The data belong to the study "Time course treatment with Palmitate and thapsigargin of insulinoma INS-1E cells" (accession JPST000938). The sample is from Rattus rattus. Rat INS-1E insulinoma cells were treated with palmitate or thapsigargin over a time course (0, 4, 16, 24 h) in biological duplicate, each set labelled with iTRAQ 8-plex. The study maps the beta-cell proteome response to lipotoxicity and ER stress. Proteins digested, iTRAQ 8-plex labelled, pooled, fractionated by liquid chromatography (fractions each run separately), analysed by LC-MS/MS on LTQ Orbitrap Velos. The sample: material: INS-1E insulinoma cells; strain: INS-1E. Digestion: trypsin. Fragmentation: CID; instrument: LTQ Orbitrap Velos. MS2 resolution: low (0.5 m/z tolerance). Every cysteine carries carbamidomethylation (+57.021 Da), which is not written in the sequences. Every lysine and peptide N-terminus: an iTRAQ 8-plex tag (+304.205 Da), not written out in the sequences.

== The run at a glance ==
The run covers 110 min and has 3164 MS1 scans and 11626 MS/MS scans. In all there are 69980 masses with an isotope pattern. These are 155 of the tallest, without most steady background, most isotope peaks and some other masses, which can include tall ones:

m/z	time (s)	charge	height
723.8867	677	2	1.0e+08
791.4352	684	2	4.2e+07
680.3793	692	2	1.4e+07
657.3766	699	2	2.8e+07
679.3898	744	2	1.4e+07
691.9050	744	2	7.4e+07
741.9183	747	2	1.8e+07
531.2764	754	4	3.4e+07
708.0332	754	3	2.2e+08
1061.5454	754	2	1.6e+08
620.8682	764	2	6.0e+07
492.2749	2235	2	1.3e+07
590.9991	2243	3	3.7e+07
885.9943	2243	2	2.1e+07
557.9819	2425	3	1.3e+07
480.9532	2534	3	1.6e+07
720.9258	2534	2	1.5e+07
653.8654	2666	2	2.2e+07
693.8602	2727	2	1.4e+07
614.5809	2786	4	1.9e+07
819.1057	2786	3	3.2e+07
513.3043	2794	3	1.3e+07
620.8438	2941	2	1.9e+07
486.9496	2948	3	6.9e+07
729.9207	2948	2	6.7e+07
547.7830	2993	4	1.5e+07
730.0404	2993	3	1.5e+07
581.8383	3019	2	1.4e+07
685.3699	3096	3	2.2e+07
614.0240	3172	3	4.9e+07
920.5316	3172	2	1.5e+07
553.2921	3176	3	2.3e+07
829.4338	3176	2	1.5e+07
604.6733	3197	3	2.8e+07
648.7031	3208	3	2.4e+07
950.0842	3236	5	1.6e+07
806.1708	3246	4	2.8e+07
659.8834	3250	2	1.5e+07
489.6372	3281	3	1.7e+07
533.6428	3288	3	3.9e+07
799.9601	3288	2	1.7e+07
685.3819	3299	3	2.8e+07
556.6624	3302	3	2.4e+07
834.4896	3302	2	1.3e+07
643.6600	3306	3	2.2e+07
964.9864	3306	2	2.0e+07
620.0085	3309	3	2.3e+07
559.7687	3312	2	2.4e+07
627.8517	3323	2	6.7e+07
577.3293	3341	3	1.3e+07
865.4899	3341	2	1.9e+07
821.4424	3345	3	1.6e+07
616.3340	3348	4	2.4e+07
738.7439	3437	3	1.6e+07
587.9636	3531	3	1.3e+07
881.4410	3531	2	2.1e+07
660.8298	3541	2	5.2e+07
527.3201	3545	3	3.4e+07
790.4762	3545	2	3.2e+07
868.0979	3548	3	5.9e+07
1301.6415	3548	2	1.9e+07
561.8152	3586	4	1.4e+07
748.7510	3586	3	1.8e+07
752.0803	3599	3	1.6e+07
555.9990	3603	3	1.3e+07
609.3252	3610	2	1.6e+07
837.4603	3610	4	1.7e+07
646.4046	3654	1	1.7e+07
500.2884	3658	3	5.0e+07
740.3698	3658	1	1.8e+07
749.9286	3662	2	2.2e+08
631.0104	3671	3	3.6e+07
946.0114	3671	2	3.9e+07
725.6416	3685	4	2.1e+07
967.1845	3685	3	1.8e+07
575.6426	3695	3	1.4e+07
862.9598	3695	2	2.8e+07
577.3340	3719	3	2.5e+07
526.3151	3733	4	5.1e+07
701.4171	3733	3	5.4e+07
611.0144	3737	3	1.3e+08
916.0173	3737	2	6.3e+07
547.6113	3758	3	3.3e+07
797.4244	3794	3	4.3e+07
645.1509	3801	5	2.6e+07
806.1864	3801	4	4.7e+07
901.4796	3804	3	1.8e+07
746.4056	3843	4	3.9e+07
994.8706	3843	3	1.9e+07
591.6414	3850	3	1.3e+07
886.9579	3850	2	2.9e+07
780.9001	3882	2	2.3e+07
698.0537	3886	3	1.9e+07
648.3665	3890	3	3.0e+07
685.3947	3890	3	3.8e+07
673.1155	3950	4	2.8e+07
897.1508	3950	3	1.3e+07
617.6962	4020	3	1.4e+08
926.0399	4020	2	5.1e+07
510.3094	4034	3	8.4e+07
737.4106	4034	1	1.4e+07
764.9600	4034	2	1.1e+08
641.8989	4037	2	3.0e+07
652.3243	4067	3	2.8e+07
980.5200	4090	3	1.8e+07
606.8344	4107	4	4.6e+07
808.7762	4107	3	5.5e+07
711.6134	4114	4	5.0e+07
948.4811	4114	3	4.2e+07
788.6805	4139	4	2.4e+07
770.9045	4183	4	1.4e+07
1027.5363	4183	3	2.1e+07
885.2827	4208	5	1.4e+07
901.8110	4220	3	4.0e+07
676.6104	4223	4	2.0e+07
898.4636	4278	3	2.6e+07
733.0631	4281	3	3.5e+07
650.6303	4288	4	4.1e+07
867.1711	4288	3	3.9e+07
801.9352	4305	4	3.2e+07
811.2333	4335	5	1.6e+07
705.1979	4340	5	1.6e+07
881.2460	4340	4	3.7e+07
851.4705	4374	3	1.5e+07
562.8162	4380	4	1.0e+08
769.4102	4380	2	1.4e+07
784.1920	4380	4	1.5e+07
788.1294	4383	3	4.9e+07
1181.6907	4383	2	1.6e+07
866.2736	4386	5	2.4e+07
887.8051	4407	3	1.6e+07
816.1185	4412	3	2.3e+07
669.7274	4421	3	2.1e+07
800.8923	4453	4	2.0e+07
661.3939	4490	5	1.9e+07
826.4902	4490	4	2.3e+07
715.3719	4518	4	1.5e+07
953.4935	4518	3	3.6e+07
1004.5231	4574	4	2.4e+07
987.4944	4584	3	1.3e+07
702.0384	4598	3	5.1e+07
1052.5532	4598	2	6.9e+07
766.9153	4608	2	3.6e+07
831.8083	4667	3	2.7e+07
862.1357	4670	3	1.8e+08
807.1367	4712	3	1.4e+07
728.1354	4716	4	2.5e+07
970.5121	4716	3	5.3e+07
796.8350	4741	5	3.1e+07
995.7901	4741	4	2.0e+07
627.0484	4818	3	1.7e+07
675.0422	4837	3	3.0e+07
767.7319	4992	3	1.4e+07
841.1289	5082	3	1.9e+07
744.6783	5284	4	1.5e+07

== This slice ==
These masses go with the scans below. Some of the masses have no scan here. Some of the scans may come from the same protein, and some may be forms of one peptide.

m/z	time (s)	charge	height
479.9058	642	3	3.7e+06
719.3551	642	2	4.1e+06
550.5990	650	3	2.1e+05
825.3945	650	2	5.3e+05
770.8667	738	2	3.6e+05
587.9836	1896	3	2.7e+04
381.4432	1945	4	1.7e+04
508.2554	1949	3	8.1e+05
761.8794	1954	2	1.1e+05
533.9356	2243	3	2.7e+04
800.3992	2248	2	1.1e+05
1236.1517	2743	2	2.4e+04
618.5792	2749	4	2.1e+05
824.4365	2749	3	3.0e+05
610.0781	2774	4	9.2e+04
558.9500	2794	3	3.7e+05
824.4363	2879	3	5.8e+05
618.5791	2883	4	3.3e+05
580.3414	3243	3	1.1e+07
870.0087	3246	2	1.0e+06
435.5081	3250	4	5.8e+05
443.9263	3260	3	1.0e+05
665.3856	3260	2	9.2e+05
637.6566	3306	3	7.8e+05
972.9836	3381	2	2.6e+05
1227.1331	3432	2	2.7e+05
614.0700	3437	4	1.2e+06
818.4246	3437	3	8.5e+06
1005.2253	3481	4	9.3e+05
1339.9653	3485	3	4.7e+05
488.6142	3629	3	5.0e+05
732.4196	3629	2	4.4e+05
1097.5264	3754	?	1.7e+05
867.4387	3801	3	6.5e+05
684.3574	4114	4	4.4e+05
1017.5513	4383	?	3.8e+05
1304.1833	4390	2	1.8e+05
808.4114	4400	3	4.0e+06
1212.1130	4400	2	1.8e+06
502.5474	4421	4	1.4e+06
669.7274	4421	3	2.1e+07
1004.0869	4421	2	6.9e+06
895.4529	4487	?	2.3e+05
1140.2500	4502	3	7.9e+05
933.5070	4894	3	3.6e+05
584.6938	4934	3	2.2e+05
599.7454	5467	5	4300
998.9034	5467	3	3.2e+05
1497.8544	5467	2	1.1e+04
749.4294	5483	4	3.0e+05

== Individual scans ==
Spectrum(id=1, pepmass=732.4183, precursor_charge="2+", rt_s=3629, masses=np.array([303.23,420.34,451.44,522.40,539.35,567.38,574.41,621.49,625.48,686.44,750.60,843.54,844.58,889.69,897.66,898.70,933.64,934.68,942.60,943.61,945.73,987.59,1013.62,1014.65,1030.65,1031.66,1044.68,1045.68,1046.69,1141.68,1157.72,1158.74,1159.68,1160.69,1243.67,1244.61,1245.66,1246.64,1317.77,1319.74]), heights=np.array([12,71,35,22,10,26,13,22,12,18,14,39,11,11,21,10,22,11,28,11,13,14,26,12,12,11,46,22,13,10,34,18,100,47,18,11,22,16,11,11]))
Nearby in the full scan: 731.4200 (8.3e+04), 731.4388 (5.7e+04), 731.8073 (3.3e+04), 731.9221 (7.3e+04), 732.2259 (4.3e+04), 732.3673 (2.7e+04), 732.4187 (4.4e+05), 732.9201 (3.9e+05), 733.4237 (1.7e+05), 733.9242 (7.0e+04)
Peptide matches: {"DFFEVAK": 0.99}
From: Exocyst complex component 1 (Exoc1, A0A8I5ZLJ5, Rattus norvegicus)
Labelled peaks: {"420.34": "b1", "451.44": "y1", "522.40": "y2", "539.35": "a2", "567.38": "b2", "621.49": "y3", "686.44": "a3", "750.60": "y4", "843.54": "b4", "844.58": "b4 13C", "897.66": "y5", "898.70": "y5 13C", "942.60": "b5", "943.61": "b5 13C", "1013.62": "b6", "1014.65": "b6 13C", "1044.68": "y6", "1045.68": "y6 13C"}

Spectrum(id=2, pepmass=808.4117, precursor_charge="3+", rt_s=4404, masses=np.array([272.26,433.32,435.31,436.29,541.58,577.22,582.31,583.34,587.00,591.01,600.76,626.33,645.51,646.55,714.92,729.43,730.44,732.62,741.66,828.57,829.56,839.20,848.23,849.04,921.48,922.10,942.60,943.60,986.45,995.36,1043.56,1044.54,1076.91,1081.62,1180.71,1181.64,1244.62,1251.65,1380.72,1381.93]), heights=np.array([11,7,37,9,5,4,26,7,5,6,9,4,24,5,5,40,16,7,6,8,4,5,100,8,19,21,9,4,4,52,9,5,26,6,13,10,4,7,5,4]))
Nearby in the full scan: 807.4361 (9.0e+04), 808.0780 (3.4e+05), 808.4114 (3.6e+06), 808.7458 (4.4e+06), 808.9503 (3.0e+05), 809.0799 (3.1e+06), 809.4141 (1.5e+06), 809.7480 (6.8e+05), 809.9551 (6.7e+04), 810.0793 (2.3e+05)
Peptide matches: {"QLVSSM(ox)DVAETNVFFYPR": 0.99}
From: SEC24 homolog C, COPII coat complex component (Sec24c, A0A0G2K626, Rattus norvegicus)
Labelled peaks: {"272.26": "y2", "433.32": "b1", "435.31": "y3", "436.29": "y3 13C", "582.31": "y4", "583.34": "y4 13C", "587.00": "y9++", "591.01": "b8++", "626.33": "b9++", "645.51": "b3", "646.55": "b3 13C", "729.43": "y5", "730.44": "y5 13C", "732.62": "b4", "741.66": "b11++", "828.57": "y6", "829.56": "y6 13C", "839.20": "b13-H2O++", "848.23": "b13++", "921.48": "b14++", "942.60": "y7", "943.60": "y7 13C", "995.36": "b15++", "1043.56": "y8", "1044.54": "y8 13C", "1076.91": "b16++", "1081.62": "b7", "1180.71": "b8", "1181.64": "b8 13C", "1251.65": "b9", "1380.72": "b10"}

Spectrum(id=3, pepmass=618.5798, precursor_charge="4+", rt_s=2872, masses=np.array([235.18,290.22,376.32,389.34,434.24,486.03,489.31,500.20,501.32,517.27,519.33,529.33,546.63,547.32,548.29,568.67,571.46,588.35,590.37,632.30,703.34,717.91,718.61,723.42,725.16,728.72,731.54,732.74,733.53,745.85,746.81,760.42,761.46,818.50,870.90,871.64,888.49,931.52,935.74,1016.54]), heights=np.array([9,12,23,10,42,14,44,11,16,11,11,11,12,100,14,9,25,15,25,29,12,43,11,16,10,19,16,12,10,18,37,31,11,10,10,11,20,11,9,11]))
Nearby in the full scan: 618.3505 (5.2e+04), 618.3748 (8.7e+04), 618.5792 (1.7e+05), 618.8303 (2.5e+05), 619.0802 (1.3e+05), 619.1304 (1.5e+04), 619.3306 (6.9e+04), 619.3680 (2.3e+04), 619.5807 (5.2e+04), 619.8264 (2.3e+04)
Peptide matches: {"ALIEM(diox)EKQQQDQVDR": 0.90}
From: Non-POU domain-containing octamer-binding protein (Nono, Q5FVM4, Rattus norvegicus)
Labelled peaks: {"290.22": "y2", "376.32": "b1", "389.34": "y3", "489.31": "b2", "517.27": "y4", "632.30": "y5", "725.16": "y9++", "728.72": "b7++", "731.54": "b4", "760.42": "y6", "761.46": "y6 13C", "870.90": "y11++", "888.49": "y7", "935.74": "y12++", "1016.54": "y8"}

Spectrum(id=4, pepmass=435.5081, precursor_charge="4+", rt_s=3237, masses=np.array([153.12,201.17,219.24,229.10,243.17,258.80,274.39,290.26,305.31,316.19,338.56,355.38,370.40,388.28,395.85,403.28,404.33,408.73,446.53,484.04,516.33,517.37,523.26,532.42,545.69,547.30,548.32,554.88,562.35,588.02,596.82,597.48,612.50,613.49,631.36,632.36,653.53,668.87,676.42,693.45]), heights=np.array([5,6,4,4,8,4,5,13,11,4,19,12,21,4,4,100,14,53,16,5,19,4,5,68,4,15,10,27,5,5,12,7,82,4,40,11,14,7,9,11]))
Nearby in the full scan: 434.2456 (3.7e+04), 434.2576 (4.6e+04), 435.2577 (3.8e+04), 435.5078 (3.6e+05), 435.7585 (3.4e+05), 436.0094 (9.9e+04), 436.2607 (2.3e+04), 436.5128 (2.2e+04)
Peptide matches: {"ELEKDLIDR": 0.99}
From: Pyruvate carboxylase, mitochondrial (Pc, P52873, Rattus norvegicus)
Labelled peaks: {"258.80": "y4++", "290.26": "y2", "316.19": "y5++", "355.38": "y6+++", "403.28": "y3", "404.33": "y3 13C", "516.33": "y4", "517.37": "y4 13C", "532.42": "y6++", "547.30": "b2", "554.88": "b4++", "596.82": "y7++", "612.50": "b5++", "631.36": "y5", "632.36": "y5 13C", "653.53": "y8++", "668.87": "b6++", "676.42": "b3"}

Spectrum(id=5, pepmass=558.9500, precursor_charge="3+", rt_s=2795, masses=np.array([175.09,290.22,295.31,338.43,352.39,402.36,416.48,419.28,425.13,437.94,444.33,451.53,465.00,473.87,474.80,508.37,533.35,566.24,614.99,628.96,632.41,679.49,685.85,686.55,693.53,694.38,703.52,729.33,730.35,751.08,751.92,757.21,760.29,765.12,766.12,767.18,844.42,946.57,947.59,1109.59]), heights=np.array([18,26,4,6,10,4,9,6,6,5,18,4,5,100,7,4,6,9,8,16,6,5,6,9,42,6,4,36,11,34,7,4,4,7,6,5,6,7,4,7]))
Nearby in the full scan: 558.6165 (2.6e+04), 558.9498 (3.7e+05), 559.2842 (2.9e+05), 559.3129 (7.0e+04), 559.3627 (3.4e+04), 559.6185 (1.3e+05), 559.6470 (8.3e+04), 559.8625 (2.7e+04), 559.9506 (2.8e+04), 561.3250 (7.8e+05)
Peptide matches: {"RIEQDYFEDR": 0.99}
From: Metaxin-2 (Mtx2, F7FAZ7, Rattus norvegicus)
Labelled peaks: {"175.09": "y1", "290.22": "y2", "352.39": "b3++", "416.48": "b4++", "419.28": "y3", "473.87": "b5++", "566.24": "y4", "628.96": "b7++", "686.55": "b3-NH3", "693.53": "b8++", "703.52": "b3", "729.33": "y5", "730.35": "y5 13C", "751.08": "b9++", "844.42": "y6", "946.57": "b5", "947.59": "b5 13C", "1109.59": "b6"}

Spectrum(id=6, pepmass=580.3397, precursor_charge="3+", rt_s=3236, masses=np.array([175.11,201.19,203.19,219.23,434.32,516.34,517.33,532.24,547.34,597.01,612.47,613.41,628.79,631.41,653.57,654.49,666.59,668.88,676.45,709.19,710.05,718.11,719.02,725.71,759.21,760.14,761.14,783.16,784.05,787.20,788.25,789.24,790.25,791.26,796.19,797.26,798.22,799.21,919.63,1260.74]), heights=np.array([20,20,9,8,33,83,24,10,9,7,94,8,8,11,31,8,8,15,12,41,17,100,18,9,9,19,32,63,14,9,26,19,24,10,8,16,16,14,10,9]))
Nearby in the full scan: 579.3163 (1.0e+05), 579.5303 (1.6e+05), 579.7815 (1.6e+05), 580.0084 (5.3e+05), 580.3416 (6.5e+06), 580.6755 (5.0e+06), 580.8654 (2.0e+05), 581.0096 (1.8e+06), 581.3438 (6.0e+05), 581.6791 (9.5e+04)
Same neutral mass as scan 4, at another charge and at about the same time. The peaks in common include that scan's b3, b5++, b6++, y4, y5, y6++, y7++ and y8++.
Peptide matches: {"ELEKDLIDR": 0.99}
From: Pyruvate carboxylase, mitochondrial (Pc, P52873, Rattus norvegicus)
Labelled peaks: {"175.11": "y1", "434.32": "b1", "516.34": "y4", "517.33": "y4 13C", "532.24": "y6++", "547.34": "b2", "597.01": "y7++", "612.47": "b5++", "631.41": "y5", "653.57": "y8++", "668.88": "b6++", "676.45": "b3", "725.71": "b7++", "783.16": "b8++"}

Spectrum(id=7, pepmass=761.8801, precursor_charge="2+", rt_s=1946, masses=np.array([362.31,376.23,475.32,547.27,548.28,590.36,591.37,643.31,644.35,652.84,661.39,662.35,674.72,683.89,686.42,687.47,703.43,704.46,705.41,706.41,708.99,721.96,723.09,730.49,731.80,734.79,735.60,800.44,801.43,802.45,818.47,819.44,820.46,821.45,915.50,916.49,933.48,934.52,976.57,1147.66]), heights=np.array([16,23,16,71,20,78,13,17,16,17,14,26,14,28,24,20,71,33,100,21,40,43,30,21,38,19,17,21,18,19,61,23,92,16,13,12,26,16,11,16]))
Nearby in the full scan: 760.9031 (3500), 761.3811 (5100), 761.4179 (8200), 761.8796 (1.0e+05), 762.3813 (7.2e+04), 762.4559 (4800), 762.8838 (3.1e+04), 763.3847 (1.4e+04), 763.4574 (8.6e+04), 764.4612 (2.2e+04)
Peptide matches: {"GLDDDRGPW(diox)R": 0.85}
From: Eukaryotic translation initiation factor 3 subunit A (Eif3a, Q1JU68, Rattus norvegicus)
Labelled peaks: {"362.31": "b1", "376.23": "y2-NH3", "475.32": "b2", "547.27": "y4", "548.28": "y4 13C", "590.36": "b3", "591.37": "b3 13C", "686.42": "y5-NH3", "703.43": "y5", "704.46": "y5 13C", "705.41": "b4", "706.41": "b4 13C", "800.44": "y6-H2O", "802.45": "b5-H2O", "818.47": "y6", "819.44": "y6 13C", "820.46": "b5", "821.45": "b5 13C", "915.50": "y7-H2O", "933.48": "y7", "934.52": "y7 13C", "976.57": "b6"}

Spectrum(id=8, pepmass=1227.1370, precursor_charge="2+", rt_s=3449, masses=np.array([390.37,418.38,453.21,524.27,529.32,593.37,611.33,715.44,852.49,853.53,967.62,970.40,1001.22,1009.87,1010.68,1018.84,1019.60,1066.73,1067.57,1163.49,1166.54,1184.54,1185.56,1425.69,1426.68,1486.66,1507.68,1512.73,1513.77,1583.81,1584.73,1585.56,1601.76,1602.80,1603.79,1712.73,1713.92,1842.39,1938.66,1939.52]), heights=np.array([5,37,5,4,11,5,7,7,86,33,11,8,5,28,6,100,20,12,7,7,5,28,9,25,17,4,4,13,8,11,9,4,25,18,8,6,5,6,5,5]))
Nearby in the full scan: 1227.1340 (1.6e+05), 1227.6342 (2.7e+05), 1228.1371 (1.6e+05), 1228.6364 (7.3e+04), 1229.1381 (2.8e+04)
Peptide matches: {"LPPEEASPYVVDHGESGPLR": 0.99}
From: SEC24 homolog C, COPII coat complex component (Sec24c, A0A0G2K626, Rattus norvegicus)
Labelled peaks: {"390.37": "a1", "418.38": "b1", "529.32": "y5", "715.44": "y7", "852.49": "y8", "853.53": "y8 13C", "967.62": "y9", "970.40": "y18++", "1018.84": "y19++", "1066.73": "y10", "1067.57": "y10 13C", "1425.69": "y13", "1426.68": "y13 13C", "1512.73": "y14", "1513.77": "y14 13C", "1583.81": "y15", "1584.73": "y15 13C", "1601.76": "b12", "1602.80": "b12 13C", "1712.73": "y16", "1713.92": "y16 13C"}

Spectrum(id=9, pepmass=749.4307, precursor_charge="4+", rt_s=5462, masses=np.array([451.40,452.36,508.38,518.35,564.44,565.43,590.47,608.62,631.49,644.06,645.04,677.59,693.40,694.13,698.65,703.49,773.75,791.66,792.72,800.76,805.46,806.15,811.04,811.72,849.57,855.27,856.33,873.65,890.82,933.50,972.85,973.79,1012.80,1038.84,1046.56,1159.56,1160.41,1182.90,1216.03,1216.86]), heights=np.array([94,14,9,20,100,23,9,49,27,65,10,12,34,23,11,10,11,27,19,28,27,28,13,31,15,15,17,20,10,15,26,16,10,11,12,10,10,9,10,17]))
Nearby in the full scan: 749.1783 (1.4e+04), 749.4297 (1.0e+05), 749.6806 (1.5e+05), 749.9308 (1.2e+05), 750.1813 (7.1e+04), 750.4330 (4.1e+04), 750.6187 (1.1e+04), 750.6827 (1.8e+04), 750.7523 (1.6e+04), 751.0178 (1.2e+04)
Peptide matches: {"NVILEVNEAVLTESM(ox)IQNLIK": 0.99}
From: Protein diaphanous homolog 1 (Diaph1, F1M775, Rattus norvegicus)
Labelled peaks: {"451.40": "y1", "452.36": "y1 13C", "518.35": "b2", "564.44": "y2", "565.43": "y2 13C", "590.47": "y7++", "608.62": "b8++", "631.49": "b3", "644.06": "b9++", "677.59": "y3", "693.40": "b10++", "698.65": "y9++", "791.66": "y4 or b12-H2O++", "800.76": "b12++", "805.46": "y11++", "855.27": "y12++", "873.65": "b5", "890.82": "y13++", "1038.84": "b16++", "1159.56": "b18++", "1182.90": "y18++"}

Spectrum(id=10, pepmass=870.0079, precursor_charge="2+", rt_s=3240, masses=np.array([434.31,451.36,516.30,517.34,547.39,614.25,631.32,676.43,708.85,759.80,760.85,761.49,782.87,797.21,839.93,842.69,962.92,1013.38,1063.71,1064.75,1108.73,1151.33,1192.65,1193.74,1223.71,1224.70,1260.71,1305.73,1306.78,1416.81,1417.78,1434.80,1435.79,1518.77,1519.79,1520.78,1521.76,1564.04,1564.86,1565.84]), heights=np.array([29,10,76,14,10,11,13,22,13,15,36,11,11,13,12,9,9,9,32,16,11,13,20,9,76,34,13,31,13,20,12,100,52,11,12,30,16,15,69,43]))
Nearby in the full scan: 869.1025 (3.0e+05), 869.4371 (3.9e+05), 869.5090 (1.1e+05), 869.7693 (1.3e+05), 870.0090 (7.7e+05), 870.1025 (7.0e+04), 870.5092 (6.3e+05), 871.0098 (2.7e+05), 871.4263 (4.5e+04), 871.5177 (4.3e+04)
The same neutral mass as scan 4, at another charge and at about the same time. Recurring here: scan 4's b2, b3, y4 and y5.
Peptide matches: {"ELEKDLIDR": 0.99}
From: Pyruvate carboxylase, mitochondrial (Pc, P52873, Rattus norvegicus)
Labelled peaks: {"434.31": "b1", "516.30": "y4", "517.34": "y4 13C", "547.39": "b2", "614.25": "y5-NH3", "631.32": "y5", "676.43": "b3", "1063.71": "y6", "1064.75": "y6 13C", "1108.73": "b4", "1192.65": "y7", "1193.74": "y7 13C", "1223.71": "b5", "1224.70": "b5 13C", "1305.73": "y8", "1306.78": "y8 13C", "1564.86": "b8", "1565.84": "b8 13C"}

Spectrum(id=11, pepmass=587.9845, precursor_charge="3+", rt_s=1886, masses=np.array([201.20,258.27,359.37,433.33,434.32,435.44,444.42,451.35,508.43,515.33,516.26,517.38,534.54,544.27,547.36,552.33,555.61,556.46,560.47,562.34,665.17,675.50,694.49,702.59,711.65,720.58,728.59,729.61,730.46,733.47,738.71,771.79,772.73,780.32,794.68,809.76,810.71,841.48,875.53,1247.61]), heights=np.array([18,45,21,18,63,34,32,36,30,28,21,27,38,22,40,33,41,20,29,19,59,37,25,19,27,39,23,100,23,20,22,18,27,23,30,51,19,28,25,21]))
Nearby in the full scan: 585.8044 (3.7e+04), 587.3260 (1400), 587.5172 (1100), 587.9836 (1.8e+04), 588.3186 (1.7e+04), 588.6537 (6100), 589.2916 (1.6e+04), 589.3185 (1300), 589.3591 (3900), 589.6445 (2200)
Peptide matches: {"ELQAEQEDRALR": 0.99}
From: Vigilin (Hdlbp, Q9Z1A6, Rattus norvegicus)
Labelled peaks: {"258.27": "y4++", "359.37": "y3", "434.32": "b1", "444.42": "y7++", "515.33": "y4", "544.27": "y9++", "547.36": "b2", "665.17": "y11++", "675.50": "b3", "702.59": "b9++", "794.68": "b11++", "875.53": "b5", "1247.61": "b8"}

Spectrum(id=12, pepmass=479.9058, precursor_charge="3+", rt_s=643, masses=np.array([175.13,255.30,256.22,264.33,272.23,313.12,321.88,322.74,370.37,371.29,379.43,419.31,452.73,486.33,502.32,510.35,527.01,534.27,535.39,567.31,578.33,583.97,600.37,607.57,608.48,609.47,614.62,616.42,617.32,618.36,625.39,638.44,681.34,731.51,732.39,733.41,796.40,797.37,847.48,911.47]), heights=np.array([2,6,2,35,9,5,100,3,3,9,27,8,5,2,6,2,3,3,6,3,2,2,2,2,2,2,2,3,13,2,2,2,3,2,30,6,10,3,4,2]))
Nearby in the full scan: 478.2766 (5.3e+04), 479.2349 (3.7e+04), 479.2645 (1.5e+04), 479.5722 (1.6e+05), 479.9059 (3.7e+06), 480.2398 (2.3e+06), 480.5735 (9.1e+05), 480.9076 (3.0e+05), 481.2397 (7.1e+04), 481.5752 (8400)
Peptide matches: {"NM(ox)DDDRVPR": 0.99}
From: Eukaryotic translation initiation factor 3 subunit A (Eif3a, Q1JU68, Rattus norvegicus)
Labelled peaks: {"175.13": "y1", "264.33": "y4++", "272.23": "y2", "321.88": "y5++", "370.37": "y6-H2O++", "371.29": "y3", "379.43": "y6++", "419.31": "b1", "534.27": "b6++", "583.97": "b7++", "681.34": "b3", "796.40": "b4", "797.37": "b4 13C", "911.47": "b5"}

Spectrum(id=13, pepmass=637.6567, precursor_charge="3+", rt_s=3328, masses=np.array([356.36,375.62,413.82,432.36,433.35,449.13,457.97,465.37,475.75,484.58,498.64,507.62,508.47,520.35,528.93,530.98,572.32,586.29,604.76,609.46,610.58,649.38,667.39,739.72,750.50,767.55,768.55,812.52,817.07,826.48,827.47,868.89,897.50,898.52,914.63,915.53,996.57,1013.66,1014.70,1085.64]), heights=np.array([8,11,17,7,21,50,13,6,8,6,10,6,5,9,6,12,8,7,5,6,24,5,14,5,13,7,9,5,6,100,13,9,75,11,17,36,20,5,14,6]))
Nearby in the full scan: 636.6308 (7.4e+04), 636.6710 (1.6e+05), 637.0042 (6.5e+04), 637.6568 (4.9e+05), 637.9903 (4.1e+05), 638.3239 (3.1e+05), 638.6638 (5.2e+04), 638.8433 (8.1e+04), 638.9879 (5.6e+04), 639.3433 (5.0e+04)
Peptide matches: {"QSFTM(ox)VADTPE(-h2o)NLR": 0.40, "QSFTM(ox)VADT(-h2o)PENLR": 0.35, "QSFTM(ox)VAD(-h2o)TPENLR": 0.10}
The site of the modification is ambiguous.
From: LIM and SH3 domain protein 1 (Lasp1, Q99MZ8, Rattus norvegicus)
Labelled peaks (first sequence): {"356.36": "y6++", "413.82": "y7++", "433.35": "b1", "449.13": "y8++", "498.64": "y9++", "520.35": "b2", "572.32": "y10++", "610.58": "y5", "649.38": "b3-H2O", "667.39": "b3", "750.50": "b4-H2O", "768.55": "b4", "812.52": "b12++", "826.48": "y7", "827.47": "y7 13C", "868.89": "b13++", "897.50": "y8", "915.53": "b5", "996.57": "y9", "1014.70": "b6", "1085.64": "b7"}

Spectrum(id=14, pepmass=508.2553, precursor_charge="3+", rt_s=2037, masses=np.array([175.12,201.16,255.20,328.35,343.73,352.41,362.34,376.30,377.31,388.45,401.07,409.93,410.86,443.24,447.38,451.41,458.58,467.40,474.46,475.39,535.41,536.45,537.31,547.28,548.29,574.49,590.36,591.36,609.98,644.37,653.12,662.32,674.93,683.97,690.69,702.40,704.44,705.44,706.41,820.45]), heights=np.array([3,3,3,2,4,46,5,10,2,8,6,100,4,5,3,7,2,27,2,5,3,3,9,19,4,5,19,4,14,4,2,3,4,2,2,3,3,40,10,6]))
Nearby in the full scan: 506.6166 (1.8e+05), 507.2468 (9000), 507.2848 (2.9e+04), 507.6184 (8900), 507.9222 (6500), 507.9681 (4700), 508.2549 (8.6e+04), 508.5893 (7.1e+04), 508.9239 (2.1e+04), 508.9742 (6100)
Same neutral mass as scan 7, at another charge, but 2 min later. Shared peaks include that scan's b1, b2, b3, b4, b5 and y4.
Peptide matches: {"GLDDDRGPW(diox)R": 0.85}
From: Eukaryotic translation initiation factor 3 subunit A (Eif3a, Q1JU68, Rattus norvegicus)
Labelled peaks: {"175.12": "y1", "352.41": "y5++", "362.34": "b1", "376.30": "y2-NH3", "377.31": "y2-NH3 13C", "409.93": "y6++", "447.38": "a2", "467.40": "y7++", "475.39": "b2", "547.28": "y4", "548.29": "y4 13C", "590.36": "b3", "591.36": "b3 13C", "674.93": "b9++", "705.44": "b4", "706.41": "b4 13C", "820.45": "b5"}

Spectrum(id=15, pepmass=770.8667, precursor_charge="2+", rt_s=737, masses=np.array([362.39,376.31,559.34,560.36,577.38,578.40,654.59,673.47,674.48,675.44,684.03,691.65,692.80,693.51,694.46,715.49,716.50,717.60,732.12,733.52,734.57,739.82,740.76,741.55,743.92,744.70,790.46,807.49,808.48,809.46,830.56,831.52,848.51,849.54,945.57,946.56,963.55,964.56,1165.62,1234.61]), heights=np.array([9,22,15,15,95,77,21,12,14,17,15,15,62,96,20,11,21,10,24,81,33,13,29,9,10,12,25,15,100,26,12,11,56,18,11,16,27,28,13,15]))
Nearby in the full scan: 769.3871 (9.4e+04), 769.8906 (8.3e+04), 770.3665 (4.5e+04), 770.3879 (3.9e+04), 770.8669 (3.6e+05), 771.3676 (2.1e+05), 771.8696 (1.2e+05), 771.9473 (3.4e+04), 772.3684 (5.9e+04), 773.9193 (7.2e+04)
Peptide matches: {"GTDDDRPSW(diox)R": 0.85}
From: Eukaryotic translation initiation factor 3 subunit A (Eif3a, Q1JU68, Rattus norvegicus)
Labelled peaks: {"362.39": "b1", "376.31": "y2-NH3", "559.34": "y4-H2O", "577.38": "y4", "675.44": "b4-H2O", "684.03": "b9++", "693.51": "b4", "694.46": "b4 13C", "715.49": "y5-H2O", "716.50": "y5-NH3", "717.60": "y5-NH3 13C", "733.52": "y5", "734.57": "y5 13C", "790.46": "b5-H2O", "808.48": "b5", "809.46": "b5 13C", "848.51": "y6", "849.54": "y6 13C", "946.56": "b6-H2O", "963.55": "y7", "964.56": "b6"}

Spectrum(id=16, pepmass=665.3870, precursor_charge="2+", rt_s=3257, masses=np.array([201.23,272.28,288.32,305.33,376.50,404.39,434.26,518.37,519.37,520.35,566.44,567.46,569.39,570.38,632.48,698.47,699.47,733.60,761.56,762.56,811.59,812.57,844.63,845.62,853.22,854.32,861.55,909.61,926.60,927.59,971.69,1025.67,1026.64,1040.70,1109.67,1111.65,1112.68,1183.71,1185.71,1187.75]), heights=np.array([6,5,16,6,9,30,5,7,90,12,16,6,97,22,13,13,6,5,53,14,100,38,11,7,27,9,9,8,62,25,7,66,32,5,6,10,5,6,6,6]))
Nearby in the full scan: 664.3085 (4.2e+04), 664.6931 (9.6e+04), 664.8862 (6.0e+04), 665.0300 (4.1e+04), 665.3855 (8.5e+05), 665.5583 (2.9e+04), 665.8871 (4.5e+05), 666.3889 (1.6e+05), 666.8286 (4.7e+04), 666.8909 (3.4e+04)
Peptide matches: {"VDLEPISPR": 0.99}
From: NCK-associated protein 5-like (Nckap5l, A0A0G2K5W1, Rattus norvegicus)
Labelled peaks: {"272.28": "y2", "376.50": "a1", "404.39": "b1", "519.37": "b2", "520.35": "b2 13C", "569.39": "y5", "570.38": "y5 13C", "632.48": "b3", "698.47": "y6", "699.47": "y6 13C", "733.60": "a4", "761.56": "b4", "762.56": "b4 13C", "811.59": "y7", "812.57": "y7 13C", "909.61": "y8-NH3", "926.60": "y8", "927.59": "y8 13C", "971.69": "b6", "1040.70": "b7-H2O"}

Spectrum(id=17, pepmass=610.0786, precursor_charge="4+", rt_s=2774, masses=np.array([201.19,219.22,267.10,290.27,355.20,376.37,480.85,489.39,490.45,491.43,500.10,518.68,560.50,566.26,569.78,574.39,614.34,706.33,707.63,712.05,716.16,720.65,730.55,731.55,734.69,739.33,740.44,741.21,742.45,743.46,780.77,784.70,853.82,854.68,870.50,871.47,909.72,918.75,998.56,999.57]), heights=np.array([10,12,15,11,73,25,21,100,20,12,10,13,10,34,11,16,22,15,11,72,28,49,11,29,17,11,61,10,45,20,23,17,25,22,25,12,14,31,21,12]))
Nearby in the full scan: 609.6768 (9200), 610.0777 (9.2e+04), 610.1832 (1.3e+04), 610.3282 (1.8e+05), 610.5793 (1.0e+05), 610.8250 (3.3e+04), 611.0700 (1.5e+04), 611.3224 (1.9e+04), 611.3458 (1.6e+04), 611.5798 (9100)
Compared with scan 3, the neutral mass is about 34.00 Da lighter. The peaks in common include that scan's b1, b2, b4 and y2. Shifted by that mass, divided by the ion's charge: scan 3's y12++ to 918.75.
Peptide matches: {"ALIEM(ox)EKQQQD(-h2o)QVDR": 0.65, "ALIEM(ox)EKQQQDQVD(-h2o)R": 0.20}
The site of the modification is ambiguous.
From: Non-POU domain-containing octamer-binding protein (Nono, Q5FVM4, Rattus norvegicus)
Labelled peaks (first sequence): {"290.27": "y2", "376.37": "b1", "489.39": "b2", "490.45": "b2 13C", "500.10": "y8++", "569.78": "y11+++", "614.34": "y5", "716.16": "y9++", "720.65": "b7++", "731.55": "b4", "742.45": "y6", "743.46": "y6 13C", "780.77": "y10++", "784.70": "b8++", "870.50": "y7", "871.47": "y7 13C", "909.72": "y12-H2O++", "918.75": "y12++", "998.56": "y8", "999.57": "y8 13C"}

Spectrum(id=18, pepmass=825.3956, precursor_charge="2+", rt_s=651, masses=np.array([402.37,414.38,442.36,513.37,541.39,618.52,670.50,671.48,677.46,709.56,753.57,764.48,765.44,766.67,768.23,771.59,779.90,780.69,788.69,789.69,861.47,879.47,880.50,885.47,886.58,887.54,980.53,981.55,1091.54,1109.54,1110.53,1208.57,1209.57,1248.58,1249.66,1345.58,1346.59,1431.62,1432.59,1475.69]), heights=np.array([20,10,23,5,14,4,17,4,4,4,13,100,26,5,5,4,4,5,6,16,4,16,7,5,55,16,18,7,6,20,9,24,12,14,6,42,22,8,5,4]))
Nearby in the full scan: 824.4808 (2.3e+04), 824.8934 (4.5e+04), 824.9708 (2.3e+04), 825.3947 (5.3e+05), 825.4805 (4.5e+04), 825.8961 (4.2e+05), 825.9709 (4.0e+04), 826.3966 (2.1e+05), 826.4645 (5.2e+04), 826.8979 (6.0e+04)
Peptide matches: {"HVETN(deam)SCDVQR": 0.95}
From: Villin-1 (Vil1, A6JVU7, Rattus norvegicus)
Labelled peaks: {"402.37": "y3", "414.38": "a1", "442.36": "b1", "513.37": "a2", "541.39": "b2", "670.50": "b3", "671.48": "b3 13C", "677.46": "y5", "753.57": "b4-H2O", "764.48": "y6", "765.44": "y6 13C", "771.59": "b4", "861.47": "y7-H2O", "879.47": "y7", "880.50": "y7 13C", "886.58": "b5", "887.54": "b5 13C", "980.53": "y8", "981.55": "y8 13C", "1091.54": "y9-H2O", "1109.54": "y9", "1110.53": "y9 13C", "1208.57": "y10", "1209.57": "y10 13C", "1248.58": "b8", "1249.66": "b8 13C", "1475.69": "b10"}

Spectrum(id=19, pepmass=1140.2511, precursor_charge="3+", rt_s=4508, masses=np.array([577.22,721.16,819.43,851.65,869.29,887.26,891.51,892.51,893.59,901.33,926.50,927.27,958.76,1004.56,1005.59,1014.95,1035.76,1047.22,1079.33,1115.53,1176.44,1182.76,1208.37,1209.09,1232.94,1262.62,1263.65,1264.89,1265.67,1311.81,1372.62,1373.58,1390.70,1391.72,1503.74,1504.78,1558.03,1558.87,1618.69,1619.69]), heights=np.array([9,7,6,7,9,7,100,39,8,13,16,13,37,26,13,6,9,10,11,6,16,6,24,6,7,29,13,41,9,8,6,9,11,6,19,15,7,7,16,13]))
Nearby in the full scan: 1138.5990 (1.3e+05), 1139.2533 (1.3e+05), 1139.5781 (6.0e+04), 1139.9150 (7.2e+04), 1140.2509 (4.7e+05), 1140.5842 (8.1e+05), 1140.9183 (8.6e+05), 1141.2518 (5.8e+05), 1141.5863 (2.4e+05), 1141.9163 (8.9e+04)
Peptide matches: {"AQKVFEEM(ox)NVDLQEELPSLW(diox)NSR": 0.80}
From: Myc box-dependent-interacting protein 1 (Bin1, O08839, Rattus norvegicus), if the peptide is right
Labelled peaks: {"577.22": "y4-NH3", "721.16": "b7++", "851.65": "b9++", "891.51": "y7", "892.51": "y7 13C", "901.33": "b10++", "958.76": "b11++", "1004.56": "y8", "1005.59": "y8 13C", "1014.95": "b12++", "1035.76": "b4", "1079.33": "b13++", "1115.53": "y9-H2O", "1182.76": "b5", "1208.37": "b15++", "1262.62": "y10", "1263.65": "y10 13C", "1264.89": "b16++", "1311.81": "b6", "1372.62": "y11-H2O", "1390.70": "y11", "1391.72": "y11 13C", "1503.74": "y12", "1504.78": "y12 13C", "1618.69": "y13", "1619.69": "y13 13C"}

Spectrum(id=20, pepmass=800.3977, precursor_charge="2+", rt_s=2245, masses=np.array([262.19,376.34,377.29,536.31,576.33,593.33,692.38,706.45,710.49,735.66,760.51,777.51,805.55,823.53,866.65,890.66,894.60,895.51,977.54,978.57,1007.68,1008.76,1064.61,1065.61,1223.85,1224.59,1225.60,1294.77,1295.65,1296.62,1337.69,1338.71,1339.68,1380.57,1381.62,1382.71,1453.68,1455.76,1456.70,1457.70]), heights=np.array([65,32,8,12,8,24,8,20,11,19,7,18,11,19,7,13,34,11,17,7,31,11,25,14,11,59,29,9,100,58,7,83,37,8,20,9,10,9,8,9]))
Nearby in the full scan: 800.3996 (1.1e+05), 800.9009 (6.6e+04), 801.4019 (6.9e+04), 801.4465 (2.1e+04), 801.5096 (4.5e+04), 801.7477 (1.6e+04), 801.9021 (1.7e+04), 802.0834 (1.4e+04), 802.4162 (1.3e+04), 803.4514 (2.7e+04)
Peptide matches: {"ACSSLALSEDSR": 0.99}
From: Similar to mKIAA1924 protein (Predicted), isoform CRA_a (RGD1561785_predicted, A6HD69, Rattus norvegicus)
Labelled peaks: {"262.19": "y2", "376.34": "b1", "377.29": "y3", "536.31": "b2", "576.33": "y5-NH3", "593.33": "y5", "692.38": "b4-H2O", "706.45": "y6", "710.49": "b4", "760.51": "y7-NH3", "777.51": "y7", "805.55": "b5-H2O", "823.53": "b5", "866.65": "a6", "890.66": "y8", "894.60": "b6", "895.51": "b6 13C", "977.54": "y9", "978.57": "y9 13C", "1007.68": "b7", "1008.76": "b7 13C", "1064.61": "y10", "1065.61": "y10 13C", "1223.85": "b9", "1224.59": "y11", "1225.60": "y11 13C", "1338.71": "b10", "1339.68": "b10 13C"}

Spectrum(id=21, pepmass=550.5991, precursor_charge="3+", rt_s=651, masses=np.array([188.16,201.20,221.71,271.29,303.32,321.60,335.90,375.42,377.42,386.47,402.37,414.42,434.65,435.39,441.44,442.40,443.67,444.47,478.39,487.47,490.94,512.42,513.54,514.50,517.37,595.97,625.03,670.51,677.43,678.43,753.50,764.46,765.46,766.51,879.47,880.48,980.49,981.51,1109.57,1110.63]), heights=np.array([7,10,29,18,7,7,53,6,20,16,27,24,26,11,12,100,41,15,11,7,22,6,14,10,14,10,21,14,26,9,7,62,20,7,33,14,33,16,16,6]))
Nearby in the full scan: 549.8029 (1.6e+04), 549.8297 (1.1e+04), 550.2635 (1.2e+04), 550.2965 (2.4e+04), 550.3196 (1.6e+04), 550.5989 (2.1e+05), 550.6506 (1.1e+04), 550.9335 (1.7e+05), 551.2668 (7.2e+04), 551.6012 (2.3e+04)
The same neutral mass as scan 18, in a different charge state and at about the same time. Recurring here: that scan's b1, b3, y3, y5, y6, y7, y8 and y9.
Peptide matches: {"HVETN(deam)SCDVQR": 0.99}
From: Villin-1 (Vil1, A6JVU7, Rattus norvegicus)
Labelled peaks: {"221.71": "b1++", "271.29": "b2++", "303.32": "y2", "335.90": "b3++", "386.47": "b4++", "402.37": "y3", "414.42": "a1", "442.40": "b1", "443.67": "b5++", "478.39": "b6-H2O++", "487.47": "b6++", "490.94": "y8++", "513.54": "a2", "517.37": "y4", "595.97": "y10-H2O++", "625.03": "b8++", "670.51": "b3", "677.43": "y5", "678.43": "y5 13C", "753.50": "b4-H2O", "764.46": "y6", "765.46": "y6 13C", "879.47": "y7", "880.48": "y7 13C", "980.49": "y8", "981.51": "y8 13C", "1109.57": "y9", "1110.63": "y9 13C"}

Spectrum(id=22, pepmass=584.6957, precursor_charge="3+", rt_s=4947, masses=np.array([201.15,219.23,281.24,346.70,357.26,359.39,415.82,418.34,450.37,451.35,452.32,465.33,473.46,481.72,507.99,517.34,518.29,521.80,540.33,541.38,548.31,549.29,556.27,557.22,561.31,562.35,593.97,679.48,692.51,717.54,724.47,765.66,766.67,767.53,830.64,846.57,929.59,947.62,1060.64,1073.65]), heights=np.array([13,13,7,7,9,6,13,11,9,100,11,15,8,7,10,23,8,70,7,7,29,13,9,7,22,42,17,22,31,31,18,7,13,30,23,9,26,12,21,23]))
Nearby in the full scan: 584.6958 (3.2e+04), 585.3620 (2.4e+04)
Peptide matches: {"LVSIIDQIDK": 0.99}
From: Radial spoke head protein 9 homolog (Rsph9, A0A0G2KAI9, Rattus norvegicus)
Labelled peaks: {"359.39": "b4++", "415.82": "b5++", "418.34": "b1", "451.35": "y1", "452.32": "y1 13C", "473.46": "b6++", "517.34": "b2", "548.31": "y2-H2O", "549.29": "y2-H2O 13C", "593.97": "b8++", "679.48": "y3", "717.54": "b4", "830.64": "b5", "1073.65": "b7"}

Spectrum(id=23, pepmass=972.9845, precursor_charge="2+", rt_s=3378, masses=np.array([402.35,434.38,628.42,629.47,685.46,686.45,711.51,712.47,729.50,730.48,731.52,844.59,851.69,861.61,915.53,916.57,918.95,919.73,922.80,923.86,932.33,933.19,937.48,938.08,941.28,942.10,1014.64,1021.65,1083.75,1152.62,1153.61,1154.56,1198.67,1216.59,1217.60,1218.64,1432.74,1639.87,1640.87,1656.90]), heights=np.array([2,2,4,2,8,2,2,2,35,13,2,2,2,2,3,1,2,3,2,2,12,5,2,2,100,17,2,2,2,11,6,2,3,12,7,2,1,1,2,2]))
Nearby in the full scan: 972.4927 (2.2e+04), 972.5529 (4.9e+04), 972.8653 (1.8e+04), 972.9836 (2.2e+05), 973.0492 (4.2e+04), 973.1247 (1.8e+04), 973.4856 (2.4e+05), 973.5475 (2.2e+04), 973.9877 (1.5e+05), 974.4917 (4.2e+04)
Peptide matches: {"QSFTM(diox)VADTPENLR": 0.40}
From: LIM and SH3 domain protein 1 (Lasp1, Q99MZ8, Rattus norvegicus), if the peptide is right
Labelled peaks: {"402.35": "y3", "628.42": "y5", "629.47": "y5 13C", "729.50": "y6", "730.48": "y6 13C", "844.59": "y7", "915.53": "y8", "916.57": "y8 13C", "1198.67": "b8-H2O", "1216.59": "b8", "1217.60": "b8 13C", "1639.87": "b12-H2O"}

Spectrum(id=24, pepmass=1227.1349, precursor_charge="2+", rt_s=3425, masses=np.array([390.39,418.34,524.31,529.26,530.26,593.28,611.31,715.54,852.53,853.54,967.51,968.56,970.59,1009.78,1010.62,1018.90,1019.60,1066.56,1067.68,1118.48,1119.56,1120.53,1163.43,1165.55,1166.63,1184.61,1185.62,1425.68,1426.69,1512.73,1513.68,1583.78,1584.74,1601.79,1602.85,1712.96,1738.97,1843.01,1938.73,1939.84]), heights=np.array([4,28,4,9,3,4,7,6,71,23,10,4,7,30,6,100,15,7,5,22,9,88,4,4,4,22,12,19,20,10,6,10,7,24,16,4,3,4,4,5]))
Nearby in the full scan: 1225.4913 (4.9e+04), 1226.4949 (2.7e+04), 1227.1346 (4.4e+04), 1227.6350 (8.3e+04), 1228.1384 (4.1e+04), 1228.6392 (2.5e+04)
The same precursor as scan 8 and at about the same time. The peaks in common include scan 8's y7, y9, y10, y13, y14, y15, y16 and y19++.
Peptide matches: {"LPPEEASPYVVDHGESGPLR": 0.99}
From: SEC24 homolog C, COPII coat complex component (Sec24c, A0A0G2K626, Rattus norvegicus)
Labelled peaks: {"390.39": "a1", "418.34": "b1", "529.26": "y5", "530.26": "y5 13C", "715.54": "y7", "852.53": "y8 or b5-H2O", "967.51": "y9", "968.56": "y9 13C", "1009.78": "y19-H2O++", "1018.90": "y19++", "1066.56": "y10", "1067.68": "y10 13C", "1165.55": "y11", "1425.68": "y13", "1426.69": "y13 13C", "1512.73": "y14", "1513.68": "y14 13C", "1583.78": "y15", "1584.74": "y15 13C", "1601.79": "b12", "1602.85": "b12 13C", "1712.96": "y16", "1738.97": "b13"}

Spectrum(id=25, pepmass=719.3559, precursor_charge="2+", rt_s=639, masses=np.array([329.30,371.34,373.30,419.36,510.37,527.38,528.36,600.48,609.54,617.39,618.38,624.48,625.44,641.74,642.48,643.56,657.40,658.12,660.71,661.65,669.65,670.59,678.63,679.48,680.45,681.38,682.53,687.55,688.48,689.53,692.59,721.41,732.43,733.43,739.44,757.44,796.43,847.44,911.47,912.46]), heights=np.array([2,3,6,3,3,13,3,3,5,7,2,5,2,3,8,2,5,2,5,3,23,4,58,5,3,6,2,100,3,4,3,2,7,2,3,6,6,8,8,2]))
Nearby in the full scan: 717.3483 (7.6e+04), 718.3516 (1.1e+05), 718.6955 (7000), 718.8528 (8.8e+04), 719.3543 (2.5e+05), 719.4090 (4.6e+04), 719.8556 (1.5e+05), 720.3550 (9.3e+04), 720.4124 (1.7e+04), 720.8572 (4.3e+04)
The same neutral mass as scan 12, at another charge and at about the same time. Recurring here: scan 12's b1, b3, b4, b5 and y3.
Peptide matches: {"NM(ox)DDDRVPR": 0.90}
From: Eukaryotic translation initiation factor 3 subunit A (Eif3a, Q1JU68, Rattus norvegicus)
Labelled peaks: {"371.34": "y3", "419.36": "b1", "527.38": "y4", "528.36": "y4 13C", "624.48": "y5-H2O", "642.48": "y5", "643.56": "y5 13C", "681.38": "b3", "682.53": "b3 13C", "739.44": "y6-H2O", "757.44": "y6", "796.43": "b4", "911.47": "b5", "912.46": "b5 13C"}

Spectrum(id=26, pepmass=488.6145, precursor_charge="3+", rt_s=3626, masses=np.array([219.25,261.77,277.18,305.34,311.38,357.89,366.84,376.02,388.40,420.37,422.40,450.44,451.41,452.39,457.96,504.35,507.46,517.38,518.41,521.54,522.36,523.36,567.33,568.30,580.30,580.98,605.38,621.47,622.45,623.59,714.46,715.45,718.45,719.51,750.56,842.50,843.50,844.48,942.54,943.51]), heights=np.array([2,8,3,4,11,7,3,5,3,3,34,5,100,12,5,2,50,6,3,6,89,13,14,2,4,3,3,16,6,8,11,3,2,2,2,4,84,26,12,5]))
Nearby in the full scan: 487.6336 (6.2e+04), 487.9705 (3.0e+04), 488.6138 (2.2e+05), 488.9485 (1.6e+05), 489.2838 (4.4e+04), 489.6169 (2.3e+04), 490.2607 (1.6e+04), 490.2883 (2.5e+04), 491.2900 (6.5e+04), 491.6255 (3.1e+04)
Same neutral mass as scan 1, at another charge and at about the same time. The peaks in common include scan 1's b1, b2, b4, b5, y1, y2, y3 and y4.
Peptide matches: {"DFFEVAK": 0.99}
From: Exocyst complex component 1 (Exoc1, A0A8I5ZLJ5, Rattus norvegicus)
Labelled peaks: {"261.77": "y2++", "311.38": "y3++", "366.84": "y4-H2O++", "376.02": "y4++", "420.37": "b1", "422.40": "b4++", "451.41": "y1", "452.39": "y1 13C", "504.35": "y2-H2O", "507.46": "b6++", "522.36": "y2", "523.36": "y2 13C", "567.33": "b2", "568.30": "b2 13C", "621.47": "y3", "622.45": "y3 13C", "714.46": "b3", "715.45": "b3 13C", "750.56": "y4", "843.50": "b4", "844.48": "b4 13C", "942.54": "b5", "943.51": "b5 13C"}

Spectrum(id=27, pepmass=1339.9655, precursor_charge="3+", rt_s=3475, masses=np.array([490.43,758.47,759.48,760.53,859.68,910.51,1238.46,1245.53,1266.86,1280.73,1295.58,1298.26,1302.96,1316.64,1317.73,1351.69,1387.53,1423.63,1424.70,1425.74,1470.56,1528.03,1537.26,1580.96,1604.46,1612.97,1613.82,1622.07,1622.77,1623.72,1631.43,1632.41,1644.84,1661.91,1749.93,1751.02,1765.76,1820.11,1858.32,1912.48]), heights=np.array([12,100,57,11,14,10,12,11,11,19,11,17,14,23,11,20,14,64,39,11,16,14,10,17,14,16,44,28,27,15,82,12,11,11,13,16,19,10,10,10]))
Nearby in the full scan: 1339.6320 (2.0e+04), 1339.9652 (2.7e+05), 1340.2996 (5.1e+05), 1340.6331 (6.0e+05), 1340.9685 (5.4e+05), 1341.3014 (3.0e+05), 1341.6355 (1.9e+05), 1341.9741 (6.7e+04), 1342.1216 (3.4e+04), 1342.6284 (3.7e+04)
Peptide matches: {"GQPGSAYDGTGQPSAAYLSM(ox)SQGAVANANSTPPPYER": 0.90}
From: RNA-binding protein 14 (Rbm14, M0R9Q1, Rattus norvegicus)
Labelled peaks: {"490.43": "b2", "758.47": "y6", "759.48": "y6 13C", "859.68": "y7", "1238.46": "b22++ or b10", "1245.53": "y11", "1266.86": "b23++", "1295.58": "b11", "1298.26": "y25++", "1316.64": "y12", "1317.73": "y12 13C", "1351.69": "b25++", "1387.53": "b26++", "1423.63": "b12", "1424.70": "b12 13C", "1622.07": "b31-H2O++", "1661.91": "b15-NH3", "1749.93": "b16", "1751.02": "b16 13C", "1820.11": "y36-H2O++", "1858.32": "b35++"}

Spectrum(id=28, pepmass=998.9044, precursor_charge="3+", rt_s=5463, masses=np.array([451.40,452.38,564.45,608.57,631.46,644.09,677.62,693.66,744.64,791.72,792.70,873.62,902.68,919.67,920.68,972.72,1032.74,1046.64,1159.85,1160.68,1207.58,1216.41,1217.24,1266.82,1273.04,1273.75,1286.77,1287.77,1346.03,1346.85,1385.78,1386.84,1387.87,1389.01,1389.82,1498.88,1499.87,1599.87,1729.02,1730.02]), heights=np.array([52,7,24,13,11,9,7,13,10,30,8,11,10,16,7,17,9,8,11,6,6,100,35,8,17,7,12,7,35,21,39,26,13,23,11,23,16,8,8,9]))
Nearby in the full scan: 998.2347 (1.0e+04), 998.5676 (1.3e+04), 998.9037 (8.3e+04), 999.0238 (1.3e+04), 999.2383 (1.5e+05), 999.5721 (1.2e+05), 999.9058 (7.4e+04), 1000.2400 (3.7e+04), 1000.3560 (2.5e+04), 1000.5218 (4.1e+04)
Same neutral mass as scan 9, at another charge and at about the same time. Shared peaks include that scan's b5, b8++, b9++, b10++, b18++, y1, y2 and y3.
Peptide matches: {"NVILEVNEAVLTESM(ox)IQNLIK": 0.99}
From: Protein diaphanous homolog 1 (Diaph1, F1M775, Rattus norvegicus)
Labelled peaks: {"451.40": "y1", "452.38": "y1 13C", "564.45": "y2", "608.57": "b8++", "631.46": "b3", "644.09": "b9++", "677.62": "y3", "693.66": "b10++", "744.64": "b4", "791.72": "y4 or b12-H2O++", "873.62": "b5", "902.68": "y5-NH3", "919.67": "y5", "920.68": "y5 13C", "972.72": "b6", "1032.74": "y6", "1159.85": "b18++", "1216.41": "b19++", "1266.82": "y8", "1273.04": "b20++", "1286.77": "b9", "1287.77": "b9 13C", "1385.78": "b10", "1386.84": "b10 13C", "1498.88": "b11", "1499.87": "b11 13C", "1599.87": "b12", "1729.02": "b13", "1730.02": "b13 13C"}

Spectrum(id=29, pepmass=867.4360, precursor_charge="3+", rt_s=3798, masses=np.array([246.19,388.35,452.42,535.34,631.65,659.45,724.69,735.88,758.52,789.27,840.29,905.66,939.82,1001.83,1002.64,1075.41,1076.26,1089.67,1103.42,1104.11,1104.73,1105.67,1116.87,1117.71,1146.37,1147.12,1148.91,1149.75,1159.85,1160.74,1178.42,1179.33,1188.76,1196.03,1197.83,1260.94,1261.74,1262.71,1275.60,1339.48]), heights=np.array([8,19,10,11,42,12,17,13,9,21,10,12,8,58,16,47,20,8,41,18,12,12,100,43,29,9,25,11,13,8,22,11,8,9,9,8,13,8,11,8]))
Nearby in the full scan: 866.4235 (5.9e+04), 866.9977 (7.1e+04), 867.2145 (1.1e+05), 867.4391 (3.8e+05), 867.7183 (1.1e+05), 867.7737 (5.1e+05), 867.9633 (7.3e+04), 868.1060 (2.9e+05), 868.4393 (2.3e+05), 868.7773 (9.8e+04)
Peptide matches: {"M(ox)FPAQEEADRTVFVGNLEAR": 0.99}
From: Splicing regulator RBM11 (Rbm11_predicted, A6JL14, Rattus norvegicus)
Labelled peaks: {"246.19": "y2", "452.42": "b1", "631.65": "y11++", "659.45": "y6", "724.69": "y13++", "758.52": "y7", "789.27": "y14++", "905.66": "y8", "1001.83": "y18++", "1075.41": "y19++", "1104.73": "b17-H2O++", "1178.42": "b18++", "1261.74": "y11", "1262.71": "y11 13C", "1339.48": "b9"}

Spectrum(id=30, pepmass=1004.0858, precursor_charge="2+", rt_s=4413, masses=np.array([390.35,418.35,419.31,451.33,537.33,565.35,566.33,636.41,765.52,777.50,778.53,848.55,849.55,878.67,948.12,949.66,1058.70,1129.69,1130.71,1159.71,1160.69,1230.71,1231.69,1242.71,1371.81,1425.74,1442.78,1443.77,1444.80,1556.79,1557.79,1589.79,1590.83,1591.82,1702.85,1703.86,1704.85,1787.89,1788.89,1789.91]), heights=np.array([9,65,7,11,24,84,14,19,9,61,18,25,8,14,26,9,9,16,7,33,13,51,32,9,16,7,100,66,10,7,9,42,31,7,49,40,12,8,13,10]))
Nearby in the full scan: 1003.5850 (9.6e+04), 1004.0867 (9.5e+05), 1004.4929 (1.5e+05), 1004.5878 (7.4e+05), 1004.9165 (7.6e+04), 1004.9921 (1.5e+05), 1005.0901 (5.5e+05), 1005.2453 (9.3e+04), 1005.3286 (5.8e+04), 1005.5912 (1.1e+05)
Peptide matches: {"LFPDAPLALEANK": 0.99}
From: Interleukin enhancer-binding factor 3 (Ilf3, Q9JIL3, Rattus norvegicus)
Labelled peaks: {"390.35": "a1", "418.35": "b1", "419.31": "b1 13C", "451.33": "y1", "537.33": "a2", "565.35": "y2 or b2", "636.41": "y3", "765.52": "y4", "777.50": "b4", "778.53": "b4 13C", "848.55": "b5", "849.55": "b5 13C", "878.67": "y5", "949.66": "y6", "1058.70": "b7", "1129.69": "b8", "1130.71": "b8 13C", "1159.71": "y8", "1160.69": "y8 13C", "1230.71": "y9", "1231.69": "y9 13C", "1242.71": "b9", "1371.81": "b10", "1442.78": "y11", "1443.77": "y11 13C", "1556.79": "b12", "1589.79": "y12", "1590.83": "y12 13C"}

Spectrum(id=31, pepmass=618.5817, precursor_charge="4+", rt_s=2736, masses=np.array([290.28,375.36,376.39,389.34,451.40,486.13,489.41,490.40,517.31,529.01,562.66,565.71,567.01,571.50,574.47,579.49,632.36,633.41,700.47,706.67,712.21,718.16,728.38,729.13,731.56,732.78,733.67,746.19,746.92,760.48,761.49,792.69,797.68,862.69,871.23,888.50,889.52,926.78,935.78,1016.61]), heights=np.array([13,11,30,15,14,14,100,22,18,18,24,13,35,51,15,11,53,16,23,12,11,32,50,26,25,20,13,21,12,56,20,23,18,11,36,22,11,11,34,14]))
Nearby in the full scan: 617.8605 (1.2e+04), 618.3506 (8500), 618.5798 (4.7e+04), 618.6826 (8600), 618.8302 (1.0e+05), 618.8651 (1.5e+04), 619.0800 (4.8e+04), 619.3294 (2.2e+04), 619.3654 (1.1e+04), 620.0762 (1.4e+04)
Same precursor as scan 3, but 2 min earlier. The peaks in common include that scan's y3, y4, y5, y6, y7, y8, y11++ and y12++.
Peptide matches: {"ALIEM(diox)EKQQQDQVDR": 0.85}
From: Non-POU domain-containing octamer-binding protein (Nono, Q5FVM4, Rattus norvegicus)
Labelled peaks: {"290.28": "y2", "376.39": "b1", "389.34": "y3", "489.41": "b2", "490.40": "b2 13C", "517.31": "y4", "574.47": "a3", "632.36": "y5", "633.41": "y5 13C", "728.38": "b7++", "731.56": "b4", "760.48": "y6", "761.49": "y6 13C", "792.69": "b8++", "871.23": "y11++", "888.50": "y7", "889.52": "y7 13C", "935.78": "y12++", "1016.61": "y8"}

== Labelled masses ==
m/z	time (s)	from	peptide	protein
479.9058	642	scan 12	NM(ox)DDDRVPR	Eif3a
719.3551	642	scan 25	NM(ox)DDDRVPR	Eif3a
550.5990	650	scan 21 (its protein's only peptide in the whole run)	HVETN(deam)SCDVQR	Vil1 (rests on one peptide)
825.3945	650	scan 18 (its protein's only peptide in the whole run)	HVETN(deam)SCDVQR	Vil1 (rests on one peptide)
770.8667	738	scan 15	GTDDDRPSW(diox)R	Eif3a
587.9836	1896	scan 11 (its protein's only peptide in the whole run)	ELQAEQEDRALR	Hdlbp (rests on one peptide)
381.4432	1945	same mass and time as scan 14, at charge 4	GLDDDRGPW(diox)R	Eif3a
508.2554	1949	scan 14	GLDDDRGPW(diox)R	Eif3a
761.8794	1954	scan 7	GLDDDRGPW(diox)R	Eif3a
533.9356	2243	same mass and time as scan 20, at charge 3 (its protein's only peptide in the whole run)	ACSSLALSEDSR	Similar to mKIAA1924 protein (Predicted), isoform CRA_a (A6HD69) (rests on one peptide)
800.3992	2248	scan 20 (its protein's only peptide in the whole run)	ACSSLALSEDSR	Similar to mKIAA1924 protein (Predicted), isoform CRA_a (A6HD69) (rests on one peptide)
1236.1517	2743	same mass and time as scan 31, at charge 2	ALIEM(diox)EKQQQDQVDR	Nono
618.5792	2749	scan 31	ALIEM(diox)EKQQQDQVDR	Nono
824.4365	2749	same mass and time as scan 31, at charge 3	ALIEM(diox)EKQQQDQVDR	Nono
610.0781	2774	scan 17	ALIEM(ox)EKQQQD(-h2o)QVDR (site uncertain)	Nono
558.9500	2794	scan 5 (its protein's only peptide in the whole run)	RIEQDYFEDR	Mtx2 (rests on one peptide)
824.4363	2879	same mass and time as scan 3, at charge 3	ALIEM(diox)EKQQQDQVDR	Nono
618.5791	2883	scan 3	ALIEM(diox)EKQQQDQVDR	Nono
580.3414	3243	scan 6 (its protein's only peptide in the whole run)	ELEKDLIDR	Pc (rests on one peptide)
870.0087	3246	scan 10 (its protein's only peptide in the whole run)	ELEKDLIDR	Pc (rests on one peptide)
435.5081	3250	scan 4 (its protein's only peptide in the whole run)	ELEKDLIDR	Pc (rests on one peptide)
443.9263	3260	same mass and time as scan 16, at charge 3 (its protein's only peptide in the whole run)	VDLEPISPR	Nckap5l (rests on one peptide)
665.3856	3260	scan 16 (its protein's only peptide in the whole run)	VDLEPISPR	Nckap5l (rests on one peptide)
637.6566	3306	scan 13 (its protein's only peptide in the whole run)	QSFTM(ox)VADTPE(-h2o)NLR (site uncertain)	Lasp1 (rests on one peptide)
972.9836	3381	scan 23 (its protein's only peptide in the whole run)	QSFTM(diox)VADTPENLR (only a guess)	Lasp1, if the peptide is right (rests on one peptide)
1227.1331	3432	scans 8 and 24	LPPEEASPYVVDHGESGPLR	Sec24c
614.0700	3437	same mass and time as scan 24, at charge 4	LPPEEASPYVVDHGESGPLR	Sec24c
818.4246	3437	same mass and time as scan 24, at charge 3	LPPEEASPYVVDHGESGPLR	Sec24c
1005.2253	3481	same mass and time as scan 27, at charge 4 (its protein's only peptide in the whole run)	GQPGSAYDGTGQPSAAYLSM(ox)SQGAVANANSTPPPYER	Rbm14 (rests on one peptide)
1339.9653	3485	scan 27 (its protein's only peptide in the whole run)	GQPGSAYDGTGQPSAAYLSM(ox)SQGAVANANSTPPPYER	Rbm14 (rests on one peptide)
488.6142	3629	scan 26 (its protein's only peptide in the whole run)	DFFEVAK	Exoc1 (rests on one peptide)
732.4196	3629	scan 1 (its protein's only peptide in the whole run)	DFFEVAK	Exoc1 (rests on one peptide)
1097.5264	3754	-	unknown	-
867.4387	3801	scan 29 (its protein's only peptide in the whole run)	M(ox)FPAQEEADRTVFVGNLEAR	Splicing regulator RBM11 (A6JL14) (rests on one peptide)
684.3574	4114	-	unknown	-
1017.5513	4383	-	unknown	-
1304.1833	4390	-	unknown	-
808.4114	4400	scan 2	QLVSSM(ox)DVAETNVFFYPR	Sec24c
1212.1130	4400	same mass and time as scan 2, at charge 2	QLVSSM(ox)DVAETNVFFYPR	Sec24c
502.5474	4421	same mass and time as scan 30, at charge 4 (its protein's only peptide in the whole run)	LFPDAPLALEANK	Ilf3 (rests on one peptide)
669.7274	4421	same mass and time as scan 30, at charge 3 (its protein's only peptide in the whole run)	LFPDAPLALEANK	Ilf3 (rests on one peptide)
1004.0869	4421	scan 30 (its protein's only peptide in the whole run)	LFPDAPLALEANK	Ilf3 (rests on one peptide)
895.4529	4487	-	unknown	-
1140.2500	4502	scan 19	AQKVFEEM(ox)NVDLQEELPSLW(diox)NSR (uncertain)	Bin1, if the peptide is right
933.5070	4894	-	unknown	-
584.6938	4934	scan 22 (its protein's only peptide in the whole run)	LVSIIDQIDK	Rsph9 (rests on one peptide)
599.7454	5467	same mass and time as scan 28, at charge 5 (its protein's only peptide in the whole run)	NVILEVNEAVLTESM(ox)IQNLIK	Diaph1 (rests on one peptide)
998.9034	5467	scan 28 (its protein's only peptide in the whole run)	NVILEVNEAVLTESM(ox)IQNLIK	Diaph1 (rests on one peptide)
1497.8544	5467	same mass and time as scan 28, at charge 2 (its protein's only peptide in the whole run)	NVILEVNEAVLTESM(ox)IQNLIK	Diaph1 (rests on one peptide)
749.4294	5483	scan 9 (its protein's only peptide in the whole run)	NVILEVNEAVLTESM(ox)IQNLIK	Diaph1 (rests on one peptide)

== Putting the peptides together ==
- Scans 2, 8 and 24: 2 peptides of SEC24 homolog C, COPII coat complex component (Sec24c, A0A0G2K626, Rattus norvegicus). These scans cover residues 429-448 and 957-974 of its 1118 residues.
- Scans 7, 12, 14, 15 and 25: 3 peptides of Eukaryotic translation initiation factor 3 subunit A (Eif3a, Q1JU68, Rattus norvegicus). These scans cover residues 981-990, 1092-1101 and 1122-1130 of its 1354 residues.